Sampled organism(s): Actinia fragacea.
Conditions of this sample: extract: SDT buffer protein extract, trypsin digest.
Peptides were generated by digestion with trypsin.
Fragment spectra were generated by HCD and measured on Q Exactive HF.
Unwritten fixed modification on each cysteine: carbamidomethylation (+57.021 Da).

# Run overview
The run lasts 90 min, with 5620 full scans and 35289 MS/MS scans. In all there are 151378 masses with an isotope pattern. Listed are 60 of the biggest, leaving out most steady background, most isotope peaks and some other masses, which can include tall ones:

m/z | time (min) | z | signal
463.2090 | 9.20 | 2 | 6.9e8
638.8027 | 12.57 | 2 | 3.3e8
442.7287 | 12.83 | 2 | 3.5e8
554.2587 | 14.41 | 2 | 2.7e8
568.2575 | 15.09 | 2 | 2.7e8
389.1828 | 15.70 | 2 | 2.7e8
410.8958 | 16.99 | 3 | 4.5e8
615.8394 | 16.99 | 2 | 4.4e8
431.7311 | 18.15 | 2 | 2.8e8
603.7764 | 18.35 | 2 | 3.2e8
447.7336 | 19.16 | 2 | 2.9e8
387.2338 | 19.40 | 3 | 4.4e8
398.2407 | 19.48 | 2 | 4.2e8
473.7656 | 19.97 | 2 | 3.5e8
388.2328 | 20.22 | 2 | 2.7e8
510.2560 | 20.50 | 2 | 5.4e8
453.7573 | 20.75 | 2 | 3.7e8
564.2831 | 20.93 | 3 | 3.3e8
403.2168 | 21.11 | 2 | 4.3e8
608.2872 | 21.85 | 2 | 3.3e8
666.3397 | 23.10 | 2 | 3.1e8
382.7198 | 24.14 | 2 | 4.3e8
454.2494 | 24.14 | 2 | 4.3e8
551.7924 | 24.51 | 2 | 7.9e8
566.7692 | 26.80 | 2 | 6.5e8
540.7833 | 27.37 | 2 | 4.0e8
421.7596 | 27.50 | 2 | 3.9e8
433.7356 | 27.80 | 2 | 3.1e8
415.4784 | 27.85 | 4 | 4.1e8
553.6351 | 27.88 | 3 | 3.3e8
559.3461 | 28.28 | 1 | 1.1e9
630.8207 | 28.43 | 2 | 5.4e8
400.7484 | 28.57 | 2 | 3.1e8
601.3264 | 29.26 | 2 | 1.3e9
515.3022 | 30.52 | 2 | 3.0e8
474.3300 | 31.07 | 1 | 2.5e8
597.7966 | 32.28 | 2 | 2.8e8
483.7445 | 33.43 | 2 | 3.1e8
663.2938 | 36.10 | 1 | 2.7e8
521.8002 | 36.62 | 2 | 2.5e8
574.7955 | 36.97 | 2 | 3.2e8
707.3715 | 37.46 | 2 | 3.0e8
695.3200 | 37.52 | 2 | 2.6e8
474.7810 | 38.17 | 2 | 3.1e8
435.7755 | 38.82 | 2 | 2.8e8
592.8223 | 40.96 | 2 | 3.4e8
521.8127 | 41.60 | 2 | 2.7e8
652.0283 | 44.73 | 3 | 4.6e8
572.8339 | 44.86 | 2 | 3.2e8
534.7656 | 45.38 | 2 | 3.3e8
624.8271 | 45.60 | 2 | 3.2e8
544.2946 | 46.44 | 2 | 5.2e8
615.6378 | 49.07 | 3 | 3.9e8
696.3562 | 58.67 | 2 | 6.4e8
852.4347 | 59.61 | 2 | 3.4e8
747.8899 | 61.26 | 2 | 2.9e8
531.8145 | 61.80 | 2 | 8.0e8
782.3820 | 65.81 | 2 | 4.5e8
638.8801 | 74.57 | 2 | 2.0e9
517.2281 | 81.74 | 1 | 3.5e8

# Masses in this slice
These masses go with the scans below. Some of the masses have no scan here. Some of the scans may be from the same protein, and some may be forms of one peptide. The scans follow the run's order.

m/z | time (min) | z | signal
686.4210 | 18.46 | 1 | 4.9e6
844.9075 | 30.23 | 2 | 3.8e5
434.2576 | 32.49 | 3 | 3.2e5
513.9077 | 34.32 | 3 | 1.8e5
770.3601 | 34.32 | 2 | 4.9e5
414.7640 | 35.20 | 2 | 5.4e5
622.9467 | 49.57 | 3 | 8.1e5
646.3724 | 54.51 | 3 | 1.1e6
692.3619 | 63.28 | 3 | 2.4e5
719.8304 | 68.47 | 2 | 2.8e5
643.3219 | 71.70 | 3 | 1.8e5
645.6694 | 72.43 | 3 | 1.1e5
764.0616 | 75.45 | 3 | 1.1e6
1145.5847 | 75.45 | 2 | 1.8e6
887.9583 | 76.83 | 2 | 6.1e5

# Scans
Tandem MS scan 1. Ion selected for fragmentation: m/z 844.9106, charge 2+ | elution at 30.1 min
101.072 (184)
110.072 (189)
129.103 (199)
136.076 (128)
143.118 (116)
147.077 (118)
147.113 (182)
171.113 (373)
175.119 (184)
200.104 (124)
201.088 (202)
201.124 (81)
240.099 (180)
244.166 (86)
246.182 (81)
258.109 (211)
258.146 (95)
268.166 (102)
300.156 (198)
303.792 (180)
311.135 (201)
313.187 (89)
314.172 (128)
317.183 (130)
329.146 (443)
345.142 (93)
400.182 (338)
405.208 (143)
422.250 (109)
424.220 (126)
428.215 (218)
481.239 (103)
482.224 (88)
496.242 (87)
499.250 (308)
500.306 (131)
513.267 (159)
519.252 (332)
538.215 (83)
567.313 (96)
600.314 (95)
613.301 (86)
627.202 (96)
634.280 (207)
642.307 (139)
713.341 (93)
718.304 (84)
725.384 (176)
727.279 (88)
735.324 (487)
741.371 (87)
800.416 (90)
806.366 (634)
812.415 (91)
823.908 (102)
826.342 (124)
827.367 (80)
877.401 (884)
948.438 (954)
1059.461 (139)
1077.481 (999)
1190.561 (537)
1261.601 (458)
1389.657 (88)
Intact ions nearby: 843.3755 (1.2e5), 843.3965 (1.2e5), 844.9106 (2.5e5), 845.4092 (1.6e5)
Proposed sequence: VAEQALEAAATDNSGNK
Est. probability: 99%
Protein: T-complex protein 1 subunit beta (LOC116289398, A0A6P8HHW9, Actinia tenebrosa)
Matched peaks: y1 (147.113) | y4 (405.208) | y5 (519.252) | y6 (634.280) | y7 (735.324) | y8 (806.366) | y9 (877.401) | y10 (948.438) | y11 (1077.481) | y12 (1190.561) | y13 (1261.601) | y14 (1389.657) | b2 (171.113) | b3 (300.156) | b4 (428.215) | b5 (499.250) | b7 (741.371) | b8 (812.415) | y1-H2O (129.103) | y7-NH3 (718.304) | y11-H2O (1059.461) | b5-H2O (481.239) | b5-NH3 (482.224) | a2 (143.118) | int QA (200.104) | int AE (201.088) | int EQ-H2O (240.099) | int EQ (258.109) | int AEQ-H2O (311.135) | int QAL (313.187) | int ALE (314.172) | int AEQ (329.146) | int AEQA (400.182) | immonium Q (101.072)

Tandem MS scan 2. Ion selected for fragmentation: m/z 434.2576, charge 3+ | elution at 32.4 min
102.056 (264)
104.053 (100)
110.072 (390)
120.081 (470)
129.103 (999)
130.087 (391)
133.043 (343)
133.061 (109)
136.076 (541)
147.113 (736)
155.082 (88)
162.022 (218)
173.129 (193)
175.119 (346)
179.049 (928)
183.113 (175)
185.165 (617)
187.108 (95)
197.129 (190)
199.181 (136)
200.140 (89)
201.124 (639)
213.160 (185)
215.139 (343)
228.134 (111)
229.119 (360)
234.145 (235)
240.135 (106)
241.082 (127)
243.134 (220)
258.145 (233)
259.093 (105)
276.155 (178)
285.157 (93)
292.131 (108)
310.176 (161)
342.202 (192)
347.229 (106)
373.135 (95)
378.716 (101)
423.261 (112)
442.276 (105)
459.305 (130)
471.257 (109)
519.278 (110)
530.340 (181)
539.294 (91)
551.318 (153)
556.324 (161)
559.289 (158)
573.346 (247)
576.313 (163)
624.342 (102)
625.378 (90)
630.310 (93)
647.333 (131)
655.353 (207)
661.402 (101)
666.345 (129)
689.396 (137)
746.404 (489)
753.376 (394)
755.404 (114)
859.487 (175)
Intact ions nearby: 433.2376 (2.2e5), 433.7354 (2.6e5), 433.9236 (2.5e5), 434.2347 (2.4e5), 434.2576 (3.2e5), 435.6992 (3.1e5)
Proposed sequence: VLDLIVQKDEK with an M+1 precursor
Est. probability: 99%
Protein: Heat shock 70 kDa protein 4-like isoform X1 (LOC116299018, A0A6P8I4K5, Actinia tenebrosa)
Matched peaks: y1 (147.113) | y2 (276.155) | y4 (519.278) | y5 (647.333) | y6 (746.404) | y7 (859.487) | b2 (213.160) | y1-H2O (129.103) | y1-NH3 (130.087) | y2-H2O (258.145) | y5-NH3 (630.310) | b3-H2O (310.176) | b4-H2O (423.261) | a2 (185.165) | int LDL (342.202) | int VQKD (471.257) | immonium E (102.056)

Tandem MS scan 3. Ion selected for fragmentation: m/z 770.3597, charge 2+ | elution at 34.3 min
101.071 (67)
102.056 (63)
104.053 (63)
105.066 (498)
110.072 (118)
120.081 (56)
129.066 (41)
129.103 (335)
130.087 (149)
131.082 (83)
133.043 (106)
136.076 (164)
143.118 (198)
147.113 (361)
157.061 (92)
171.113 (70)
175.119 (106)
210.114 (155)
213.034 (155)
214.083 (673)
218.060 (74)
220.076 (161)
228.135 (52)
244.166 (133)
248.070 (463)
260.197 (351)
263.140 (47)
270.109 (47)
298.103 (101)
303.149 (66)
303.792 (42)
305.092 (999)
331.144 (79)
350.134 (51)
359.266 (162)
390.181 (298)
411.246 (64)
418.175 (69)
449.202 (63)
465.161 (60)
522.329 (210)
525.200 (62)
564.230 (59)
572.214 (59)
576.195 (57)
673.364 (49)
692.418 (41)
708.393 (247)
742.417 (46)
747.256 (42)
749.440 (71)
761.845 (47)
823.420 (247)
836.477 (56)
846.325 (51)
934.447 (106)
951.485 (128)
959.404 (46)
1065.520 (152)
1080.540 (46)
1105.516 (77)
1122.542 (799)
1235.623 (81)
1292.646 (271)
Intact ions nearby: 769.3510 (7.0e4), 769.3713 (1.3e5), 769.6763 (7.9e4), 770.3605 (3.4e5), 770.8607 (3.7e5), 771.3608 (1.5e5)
Proposed sequence: SCGIGNQDGEYVIK
Est. probability: 99%
Protein: Uncharacterized protein LOC116306372 (LOC116306372, A0A6P8IYN0, Actinia tenebrosa)
Matched peaks: y1 (147.113) | y2 (260.197) | y3 (359.266) | y4 (522.329) | y6 (708.393) | y7 (823.420) | y8 (951.485) | y9 (1065.520) | y10 (1122.542) | y11 (1235.623) | y12 (1292.646) | b2 (248.070) | b3 (305.092) | b4 (418.175) | y1-H2O (129.103) | y1-NH3 (130.087) | y8-NH3 (934.447) | y10-NH3 (1105.516) | b6-NH3 (572.214) | a2 (220.076) | a4 (390.181) | prec-NH3++ (761.845) | int GI-CO (143.118) | int GI (171.113) | int CG (218.060) | int GIG (228.135) | int YV (263.140) | int CGI (331.144) | int GEY (350.134) | int GEYV (449.202) | int DGEY (465.161) | immonium Q (101.071) | immonium E (102.056) | immonium C(cam) (133.043) | immonium Y (136.076)

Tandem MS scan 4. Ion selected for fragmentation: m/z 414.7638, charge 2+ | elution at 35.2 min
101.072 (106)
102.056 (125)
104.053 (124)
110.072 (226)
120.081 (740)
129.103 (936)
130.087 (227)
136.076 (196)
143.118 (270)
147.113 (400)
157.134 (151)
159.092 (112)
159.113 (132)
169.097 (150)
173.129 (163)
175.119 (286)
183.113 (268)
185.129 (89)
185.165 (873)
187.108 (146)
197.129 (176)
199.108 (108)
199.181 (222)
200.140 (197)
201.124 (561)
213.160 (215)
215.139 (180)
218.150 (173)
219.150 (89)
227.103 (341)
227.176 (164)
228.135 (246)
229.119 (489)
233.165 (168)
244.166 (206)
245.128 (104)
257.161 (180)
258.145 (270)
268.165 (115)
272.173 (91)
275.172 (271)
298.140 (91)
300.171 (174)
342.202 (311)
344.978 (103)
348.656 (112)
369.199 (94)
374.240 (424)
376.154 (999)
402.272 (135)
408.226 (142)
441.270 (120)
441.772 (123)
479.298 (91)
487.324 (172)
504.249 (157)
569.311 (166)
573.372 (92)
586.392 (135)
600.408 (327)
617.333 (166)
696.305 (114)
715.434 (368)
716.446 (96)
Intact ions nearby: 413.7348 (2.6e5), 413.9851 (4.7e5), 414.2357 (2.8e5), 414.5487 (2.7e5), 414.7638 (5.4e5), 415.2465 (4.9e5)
Proposed sequence: LDLIVQK
Est. probability: 90%
Protein: Heat shock 70 kDa protein 4-like isoform X1 (LOC116299018, A0A6P8I4K5, Actinia tenebrosa)
Matched peaks: y1 (147.113) | y2 (275.172) | y3 (374.240) | y4 (487.324) | y4++ (244.166) | y5 (600.408) | y6 (715.434) | b2 (229.119) | b3 (342.202) | y1-H2O (129.103) | y1-NH3 (130.087) | y2-H2O (257.161) | y2-NH3 (258.145) | a2 (201.124) | int DLIV (441.270) | immonium Q (101.072)

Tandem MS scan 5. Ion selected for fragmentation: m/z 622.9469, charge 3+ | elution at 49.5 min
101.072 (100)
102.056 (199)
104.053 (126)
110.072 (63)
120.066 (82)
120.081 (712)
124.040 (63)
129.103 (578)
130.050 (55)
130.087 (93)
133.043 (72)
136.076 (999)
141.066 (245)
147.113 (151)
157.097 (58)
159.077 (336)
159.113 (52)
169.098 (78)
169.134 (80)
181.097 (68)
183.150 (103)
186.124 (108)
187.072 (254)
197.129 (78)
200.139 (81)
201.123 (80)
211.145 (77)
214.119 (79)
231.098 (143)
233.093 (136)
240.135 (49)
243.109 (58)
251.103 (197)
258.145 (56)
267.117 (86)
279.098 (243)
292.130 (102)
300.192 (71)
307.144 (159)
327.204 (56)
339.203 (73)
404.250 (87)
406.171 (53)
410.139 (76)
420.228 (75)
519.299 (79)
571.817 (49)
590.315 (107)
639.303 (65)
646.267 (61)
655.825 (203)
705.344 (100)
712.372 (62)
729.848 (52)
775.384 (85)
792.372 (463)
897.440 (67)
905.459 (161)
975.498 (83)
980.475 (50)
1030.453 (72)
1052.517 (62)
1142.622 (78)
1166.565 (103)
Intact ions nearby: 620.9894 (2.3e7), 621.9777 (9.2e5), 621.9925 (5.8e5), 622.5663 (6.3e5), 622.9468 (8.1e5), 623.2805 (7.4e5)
Proposed sequence: YDMYQNFISDADKEK
Est. probability: 99%
Protein: Heat shock 70 kDa protein 4-like isoform X1 (LOC116299018, A0A6P8I4K5, Actinia tenebrosa)
Matched peaks: y1 (147.113) | y3 (404.250) | y5 (590.315) | y6 (705.344) | y7 (792.372) | y8 (905.459) | y10 (1166.565) | b2 (279.098) | b3 (410.139) | y1-H2O (129.103) | y1-NH3 (130.087) | y2-H2O (258.145) | y11-NH3++ (639.303) | a2 (251.103) | int DA-CO (159.077) | int DA (187.072) | int IS (201.123) | int QN (243.109) | int YQ (292.130) | int YQN (406.171) | immonium Q (101.072) | immonium E (102.056) | immonium M (104.053) | immonium F (120.081) | immonium Y (136.076)

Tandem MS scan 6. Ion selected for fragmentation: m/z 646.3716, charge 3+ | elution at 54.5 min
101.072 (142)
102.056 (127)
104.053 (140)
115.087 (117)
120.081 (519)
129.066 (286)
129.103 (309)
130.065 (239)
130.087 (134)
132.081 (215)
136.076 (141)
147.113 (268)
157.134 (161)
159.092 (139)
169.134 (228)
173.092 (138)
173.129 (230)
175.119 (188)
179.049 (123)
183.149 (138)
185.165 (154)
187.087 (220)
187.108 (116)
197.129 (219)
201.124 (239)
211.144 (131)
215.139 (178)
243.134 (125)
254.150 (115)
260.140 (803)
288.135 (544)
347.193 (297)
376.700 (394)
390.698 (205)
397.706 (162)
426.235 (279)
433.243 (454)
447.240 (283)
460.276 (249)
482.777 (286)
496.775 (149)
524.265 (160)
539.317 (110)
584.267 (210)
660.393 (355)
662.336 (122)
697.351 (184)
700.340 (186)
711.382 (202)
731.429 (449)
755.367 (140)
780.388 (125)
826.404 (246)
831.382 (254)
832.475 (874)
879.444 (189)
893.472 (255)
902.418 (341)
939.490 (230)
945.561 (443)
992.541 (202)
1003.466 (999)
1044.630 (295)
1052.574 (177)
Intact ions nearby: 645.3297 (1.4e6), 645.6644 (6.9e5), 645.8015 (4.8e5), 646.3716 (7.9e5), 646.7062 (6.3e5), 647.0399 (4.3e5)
Proposed sequence: IPENKDPVVLTASILAEK
Est. probability: 99%
Protein: Heat shock 70 kDa protein 4-like isoform X1 (LOC116299018, A0A6P8I4K5, Actinia tenebrosa)
Matched peaks: y1 (147.113) | y3 (347.193) | y4 (460.276) | y6 (660.393) | y7 (731.429) | y8 (832.475) | y9 (945.561) | y10 (1044.630) | b2 (211.144) | b6 (697.351) | b7++ (397.706) | b8 (893.472) | b8++ (447.240) | b9 (992.541) | b9++ (496.775) | y1-H2O (129.103) | y1-NH3 (130.087) | a2 (183.149) | int PENKD (584.267) | immonium E (102.056)
Likely co-fragmented peptide: TWTAMNTYFR, 2+, precursor 645.80. Ions: y1 (175.119) | b2 (288.135) | y5 (700.340) | y6 (831.382) | y7 (902.418) | y8 (1003.466)

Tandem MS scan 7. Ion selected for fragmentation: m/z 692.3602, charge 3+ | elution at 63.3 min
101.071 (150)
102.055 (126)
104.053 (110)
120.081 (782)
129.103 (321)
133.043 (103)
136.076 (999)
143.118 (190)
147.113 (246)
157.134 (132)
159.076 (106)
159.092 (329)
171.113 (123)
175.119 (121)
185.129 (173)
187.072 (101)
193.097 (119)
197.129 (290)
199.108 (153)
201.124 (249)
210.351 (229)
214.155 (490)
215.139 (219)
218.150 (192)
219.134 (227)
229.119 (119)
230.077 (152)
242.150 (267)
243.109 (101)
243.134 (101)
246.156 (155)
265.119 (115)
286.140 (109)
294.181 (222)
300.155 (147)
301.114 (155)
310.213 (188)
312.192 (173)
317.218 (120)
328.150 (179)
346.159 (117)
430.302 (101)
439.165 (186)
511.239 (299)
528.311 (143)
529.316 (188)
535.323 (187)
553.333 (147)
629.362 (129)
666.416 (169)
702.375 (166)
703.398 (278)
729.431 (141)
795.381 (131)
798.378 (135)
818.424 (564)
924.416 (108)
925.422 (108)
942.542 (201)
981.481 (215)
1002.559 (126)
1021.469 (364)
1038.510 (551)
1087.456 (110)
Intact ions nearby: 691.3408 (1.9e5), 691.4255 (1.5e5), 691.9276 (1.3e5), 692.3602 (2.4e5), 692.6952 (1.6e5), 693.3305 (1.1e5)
Proposed sequence: QLPTIIADNAGYDSADLVAK
Est. probability: 99%
Protein: T-complex protein 1 subunit beta (LOC116289398, A0A6P8HHW9, Actinia tenebrosa)
Matched peaks: y1 (147.113) | y2 (218.150) | y3 (317.218) | y4 (430.302) | y7 (703.398) | y8 (818.424) | y9 (981.481) | y10 (1038.510) | b2 (242.150) | b5 (553.333) | b6 (666.416) | y1-H2O (129.103) | y2-NH3 (201.124) | y10-NH3++ (511.239) | b5-H2O (535.323) | a1 (101.071) | a2 (214.155) | int VA-CO (143.118) | int IA-CO (157.134) | int SA (159.076) | int VA (171.113) | int IA (185.129) | int AD (187.072) | int TI-H2O (197.129) | int PT (199.108) | int TI (215.139) | int DL (229.119) | int DN (230.077) | int NAG (243.109) | int LPT-H2O (294.181) | int IAD (300.155) | int ADN (301.114) | int LPT (312.192) | immonium Y (136.076)

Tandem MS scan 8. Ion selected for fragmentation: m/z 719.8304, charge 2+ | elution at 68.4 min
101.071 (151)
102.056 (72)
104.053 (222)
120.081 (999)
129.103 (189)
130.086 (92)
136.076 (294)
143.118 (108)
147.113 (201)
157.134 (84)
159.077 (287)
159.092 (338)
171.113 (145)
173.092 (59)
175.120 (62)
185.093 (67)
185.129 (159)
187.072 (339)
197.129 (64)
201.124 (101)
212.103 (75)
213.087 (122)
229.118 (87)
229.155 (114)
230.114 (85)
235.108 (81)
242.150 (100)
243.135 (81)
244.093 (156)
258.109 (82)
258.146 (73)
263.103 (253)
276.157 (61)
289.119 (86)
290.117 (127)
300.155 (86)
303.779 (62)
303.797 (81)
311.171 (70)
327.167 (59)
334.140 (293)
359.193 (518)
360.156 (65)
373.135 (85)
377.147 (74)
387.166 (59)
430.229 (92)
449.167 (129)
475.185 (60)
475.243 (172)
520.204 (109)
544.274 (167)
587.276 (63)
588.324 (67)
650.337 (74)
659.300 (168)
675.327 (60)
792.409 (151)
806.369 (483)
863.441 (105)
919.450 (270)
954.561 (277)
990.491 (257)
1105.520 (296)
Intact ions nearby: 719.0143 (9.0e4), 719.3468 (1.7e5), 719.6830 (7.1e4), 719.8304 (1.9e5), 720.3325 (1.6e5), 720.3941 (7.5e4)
Proposed sequence: DAFDALFDNAPDK
Est. probability: 99%
Protein: Beta-parvin-like (LOC116288996, A0A6P8HGM1, Actinia tenebrosa)
Matched peaks: y1 (147.113) | y3 (359.193) | y4 (430.229) | y5 (544.274) | y6 (659.300) | y7 (806.369) | y8 (919.450) | y9 (990.491) | y10 (1105.520) | b2 (187.072) | b3 (334.140) | b4 (449.167) | b5 (520.204) | y1-H2O (129.103) | y1-NH3 (130.086) | a2 (159.077) | int AL-CO (157.134) | int PD-CO (185.093) | int AL (185.129) | int PD (213.087) | int FD-CO (235.108) | int FD (263.103) | int DAL (300.155) | int FDN (377.147) | immonium F (120.081)

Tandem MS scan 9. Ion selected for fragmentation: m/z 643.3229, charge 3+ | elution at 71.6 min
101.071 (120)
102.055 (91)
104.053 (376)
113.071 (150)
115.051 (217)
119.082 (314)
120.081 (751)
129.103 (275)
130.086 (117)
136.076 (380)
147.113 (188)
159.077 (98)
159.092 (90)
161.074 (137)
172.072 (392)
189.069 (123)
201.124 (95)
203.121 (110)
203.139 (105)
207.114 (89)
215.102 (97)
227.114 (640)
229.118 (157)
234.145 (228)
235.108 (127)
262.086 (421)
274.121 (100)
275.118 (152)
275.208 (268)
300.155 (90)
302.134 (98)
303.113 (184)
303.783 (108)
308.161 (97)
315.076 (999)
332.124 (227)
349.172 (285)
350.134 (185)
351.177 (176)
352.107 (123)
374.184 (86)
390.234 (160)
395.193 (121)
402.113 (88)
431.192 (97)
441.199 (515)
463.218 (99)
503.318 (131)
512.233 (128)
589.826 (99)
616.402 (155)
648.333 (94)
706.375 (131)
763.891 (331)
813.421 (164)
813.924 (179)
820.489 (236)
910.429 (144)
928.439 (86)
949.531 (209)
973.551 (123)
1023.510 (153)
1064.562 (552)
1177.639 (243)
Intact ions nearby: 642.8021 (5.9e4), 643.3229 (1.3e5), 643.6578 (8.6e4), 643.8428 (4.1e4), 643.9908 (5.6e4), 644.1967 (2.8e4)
Proposed sequence: GGGMVDSFLDEGFLLDKK
Est. probability: 99%
Protein: T-complex protein 1 subunit beta (LOC116289398, A0A6P8HHW9, Actinia tenebrosa)
Matched peaks: y1 (147.113) | y2 (275.208) | y3 (390.234) | y4 (503.318) | y5 (616.402) | y7 (820.489) | y8 (949.531) | y9 (1064.562) | y10 (1177.639) | y12++ (706.375) | y13++ (763.891) | y14++ (813.421) | b2 (115.051) | b3 (172.072) | b4 (303.113) | y1-H2O (129.103) | y1-NH3 (130.086) | a4 (275.118) | int VDS (302.134) | int DSF-H2O (332.124) | int DSF (350.134) | int DSFL (463.218) | immonium E (102.055) | immonium M (104.053) | immonium F (120.081) | y14++ iso1 (813.924)

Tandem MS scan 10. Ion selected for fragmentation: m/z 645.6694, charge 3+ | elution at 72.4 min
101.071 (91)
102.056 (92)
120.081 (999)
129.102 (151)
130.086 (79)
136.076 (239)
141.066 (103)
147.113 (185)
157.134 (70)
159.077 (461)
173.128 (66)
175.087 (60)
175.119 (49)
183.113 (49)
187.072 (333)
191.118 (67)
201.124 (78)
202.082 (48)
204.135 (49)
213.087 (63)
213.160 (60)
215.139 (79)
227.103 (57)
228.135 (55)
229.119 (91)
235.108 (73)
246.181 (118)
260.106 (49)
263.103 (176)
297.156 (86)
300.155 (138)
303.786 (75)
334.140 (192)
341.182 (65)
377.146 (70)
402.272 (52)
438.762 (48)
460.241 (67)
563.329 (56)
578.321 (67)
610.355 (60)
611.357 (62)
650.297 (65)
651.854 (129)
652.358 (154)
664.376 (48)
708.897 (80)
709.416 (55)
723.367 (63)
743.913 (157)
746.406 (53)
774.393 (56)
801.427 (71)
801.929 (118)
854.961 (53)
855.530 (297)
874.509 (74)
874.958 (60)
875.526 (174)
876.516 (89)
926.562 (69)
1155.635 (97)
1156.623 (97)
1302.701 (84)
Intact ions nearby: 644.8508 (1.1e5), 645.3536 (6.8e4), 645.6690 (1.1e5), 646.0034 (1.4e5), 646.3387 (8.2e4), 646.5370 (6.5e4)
Compared with scan 8, this peptide measures about 496.34 Da heavier. Shared peaks include scan 8's b2, b3 and y1. Moved by the same mass: scan 8's y3 to 855.530 (y8 here), y4 to 926.562 (y9 here), y6 to 1155.635 (y11 here), y7 to 1302.701 (y12 here).
Proposed sequence: DAFDALFDNAPDKLGVVK
Est. probability: 99%
Protein: Beta-parvin-like (LOC116288996, A0A6P8HGM1, Actinia tenebrosa)
Matched peaks: y1 (147.113) | y2 (246.181) | y3++ (173.128) | y4 (402.272) | y8 (855.530) | y9 (926.562) | y11 (1155.635) | y11++ (578.321) | y12 (1302.701) | y12++ (651.854) | y14++ (743.913) | y15++ (801.427) | y16++ (874.958) | b2 (187.072) | b3 (334.140) | y1-H2O (129.102) | y1-NH3 (130.086) | a2 (159.077) | int PD (213.087) | int FD-CO (235.108) | int FD (263.103) | int DAL (300.155) | int PDK (341.182) | int FDN (377.146) | int PDKLGV (610.355) | immonium F (120.081) | y12++ iso1 (652.358) | y15++ iso1 (801.929)

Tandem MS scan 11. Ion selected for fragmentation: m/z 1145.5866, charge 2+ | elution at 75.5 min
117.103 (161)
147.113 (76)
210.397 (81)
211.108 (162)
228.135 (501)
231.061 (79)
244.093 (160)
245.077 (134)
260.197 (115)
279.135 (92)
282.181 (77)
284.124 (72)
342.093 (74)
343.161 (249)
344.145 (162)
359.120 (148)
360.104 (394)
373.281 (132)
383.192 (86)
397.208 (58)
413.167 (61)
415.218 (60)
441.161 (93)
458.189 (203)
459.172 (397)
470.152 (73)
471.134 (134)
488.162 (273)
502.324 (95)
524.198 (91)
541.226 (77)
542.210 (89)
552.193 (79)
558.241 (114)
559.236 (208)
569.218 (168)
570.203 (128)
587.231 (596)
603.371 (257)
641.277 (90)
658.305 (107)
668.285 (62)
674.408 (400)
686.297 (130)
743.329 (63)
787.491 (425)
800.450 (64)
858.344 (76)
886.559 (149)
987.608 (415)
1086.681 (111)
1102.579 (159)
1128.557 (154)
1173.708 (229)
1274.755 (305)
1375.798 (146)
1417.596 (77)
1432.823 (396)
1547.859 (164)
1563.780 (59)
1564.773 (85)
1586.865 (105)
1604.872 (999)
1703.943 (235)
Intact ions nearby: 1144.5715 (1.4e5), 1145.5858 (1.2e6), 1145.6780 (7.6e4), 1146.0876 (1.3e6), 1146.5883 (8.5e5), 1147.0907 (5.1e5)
Proposed sequence: VQDDEVGDGTTSVTVLATELLK
Est. probability: 99%
Protein: T-complex protein 1 subunit beta (LOC116289398, A0A6P8HHW9, Actinia tenebrosa)
Matched peaks: y1 (147.113) | y2 (260.197) | y3 (373.281) | y4 (502.324) | y5 (603.371) | y6 (674.408) | y7 (787.491) | y8 (886.559) | y9 (987.608) | y10 (1086.681) | y11 (1173.708) | y12 (1274.755) | y13 (1375.798) | y14 (1432.823) | y15 (1547.859) | y16 (1604.872) | y17 (1703.943) | b2 (228.135) | b3 (343.161) | b4 (458.189) | b5 (587.231) | b6 (686.297) | b8 (858.344) | y16-H2O (1586.865) | b2-NH3 (211.108) | b4-NH3 (441.161) | b5-H2O (569.218) | b5-NH3 (570.203) | b6-H2O (668.285) | a5 (559.236) | a6 (658.305) | int DD (231.061) | int QD (244.093) | int DE (245.077) | int DDE-H2O (342.093) | int DEV (344.145) | int QDD (359.120) | int DDE (360.104) | int LATE (415.218) | int DDEV (459.172) | int QDDE (488.162)

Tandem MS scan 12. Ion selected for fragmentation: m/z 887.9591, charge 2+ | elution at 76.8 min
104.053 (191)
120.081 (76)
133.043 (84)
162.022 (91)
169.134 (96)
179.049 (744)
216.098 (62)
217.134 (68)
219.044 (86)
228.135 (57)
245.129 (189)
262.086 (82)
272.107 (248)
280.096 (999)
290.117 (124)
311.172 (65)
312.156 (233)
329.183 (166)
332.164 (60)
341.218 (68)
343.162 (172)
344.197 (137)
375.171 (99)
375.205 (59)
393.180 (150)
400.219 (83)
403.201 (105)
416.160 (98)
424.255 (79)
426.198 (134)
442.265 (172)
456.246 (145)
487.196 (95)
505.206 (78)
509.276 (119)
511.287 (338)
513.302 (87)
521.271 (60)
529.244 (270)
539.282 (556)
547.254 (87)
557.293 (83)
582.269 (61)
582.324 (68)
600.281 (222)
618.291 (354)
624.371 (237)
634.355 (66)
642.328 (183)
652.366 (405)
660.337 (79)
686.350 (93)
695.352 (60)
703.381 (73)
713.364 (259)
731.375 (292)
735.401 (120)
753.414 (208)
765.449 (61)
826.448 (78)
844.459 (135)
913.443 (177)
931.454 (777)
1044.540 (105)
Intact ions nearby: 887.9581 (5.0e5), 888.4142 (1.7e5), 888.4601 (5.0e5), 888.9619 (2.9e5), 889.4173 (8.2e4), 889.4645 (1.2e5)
Proposed sequence: ASMISGALLPVDGGLLTC
Est. probability: 99%
Protein: D-erythrulose reductase-like (LOC116308642, A0A6P8J5K9, Actinia tenebrosa)
Matched peaks: y1 (179.049) | y2 (280.096) | y3 (393.180) | y9 (931.454) | y10 (1044.540) | b3 (290.117) | b4 (403.201) | b6 (547.254) | b7 (618.291) | b8 (731.375) | b9 (844.459) | y2-H2O (262.086) | y3-H2O (375.171) | y9-H2O (913.443) | b3-H2O (272.107) | b6-H2O (529.244) | b7-H2O (600.281) | b8-H2O (713.364) | b9-H2O (826.448) | a4 (375.205) | a8 (703.381) | int SGA (216.098) | int GGL (228.135) | int PVD (312.156) | int ISGA (329.183) | int SMI (332.164) | int GGLL (341.218) | int DGGL (343.162) | int PVDGG (426.198) | int PVDGGL (539.282) | immonium M (104.053) | immonium C(cam) (133.043)

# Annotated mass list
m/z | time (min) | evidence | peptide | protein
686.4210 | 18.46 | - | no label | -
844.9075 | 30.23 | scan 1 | VAEQALEAAATDNSGNK | T-complex protein 1 subunit beta (A0A6P8HHW9)
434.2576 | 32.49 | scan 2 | VLDLIVQKDEK with an M+1 precursor | Heat shock 70 kDa protein 4-like isoform X1 (A0A6P8I4K5)
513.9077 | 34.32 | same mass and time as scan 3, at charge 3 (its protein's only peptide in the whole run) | SCGIGNQDGEYVIK | Uncharacterized protein LOC116306372 (A0A6P8IYN0) (rests on one peptide)
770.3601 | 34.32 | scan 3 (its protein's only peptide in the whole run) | SCGIGNQDGEYVIK | Uncharacterized protein LOC116306372 (A0A6P8IYN0) (rests on one peptide)
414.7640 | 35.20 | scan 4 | LDLIVQK | Heat shock 70 kDa protein 4-like isoform X1 (A0A6P8I4K5)
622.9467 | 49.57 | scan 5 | YDMYQNFISDADKEK | Heat shock 70 kDa protein 4-like isoform X1 (A0A6P8I4K5)
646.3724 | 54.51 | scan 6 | IPENKDPVVLTASILAEK | Heat shock 70 kDa protein 4-like isoform X1 (A0A6P8I4K5)
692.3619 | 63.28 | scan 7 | QLPTIIADNAGYDSADLVAK | T-complex protein 1 subunit beta (A0A6P8HHW9)
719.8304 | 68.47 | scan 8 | DAFDALFDNAPDK | Beta-parvin-like (A0A6P8HGM1)
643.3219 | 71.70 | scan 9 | GGGMVDSFLDEGFLLDKK | T-complex protein 1 subunit beta (A0A6P8HHW9)
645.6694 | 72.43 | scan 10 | DAFDALFDNAPDKLGVVK | Beta-parvin-like (A0A6P8HGM1)
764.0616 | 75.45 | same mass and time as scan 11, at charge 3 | VQDDEVGDGTTSVTVLATELLK | T-complex protein 1 subunit beta (A0A6P8HHW9)
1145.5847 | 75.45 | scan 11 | VQDDEVGDGTTSVTVLATELLK | T-complex protein 1 subunit beta (A0A6P8HHW9)
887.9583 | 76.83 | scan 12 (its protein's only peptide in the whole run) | ASMISGALLPVDGGLLTC | D-erythrulose reductase-like (A0A6P8J5K9) (rests on one peptide)

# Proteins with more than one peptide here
- Scans 1, 7, 9 and 11: 4 peptides of T-complex protein 1 subunit beta (LOC116289398, A0A6P8HHW9, Actinia tenebrosa). These scans cover residues 88-109, 134-150, 204-221 and 443-462 of its 534 residues.
- Scans 2, 4, 5 and 6: 4 peptides of Heat shock 70 kDa protein 4-like isoform X1 (LOC116299018, A0A6P8I4K5, Actinia tenebrosa). These scans cover residues 635-649, 714-724 and 757-774 of its 843 residues.
- Scans 8 and 10: 2 peptides of Beta-parvin-like (LOC116288996, A0A6P8HGM1, Actinia tenebrosa). These scans cover residues 254-271 of its 377 residues.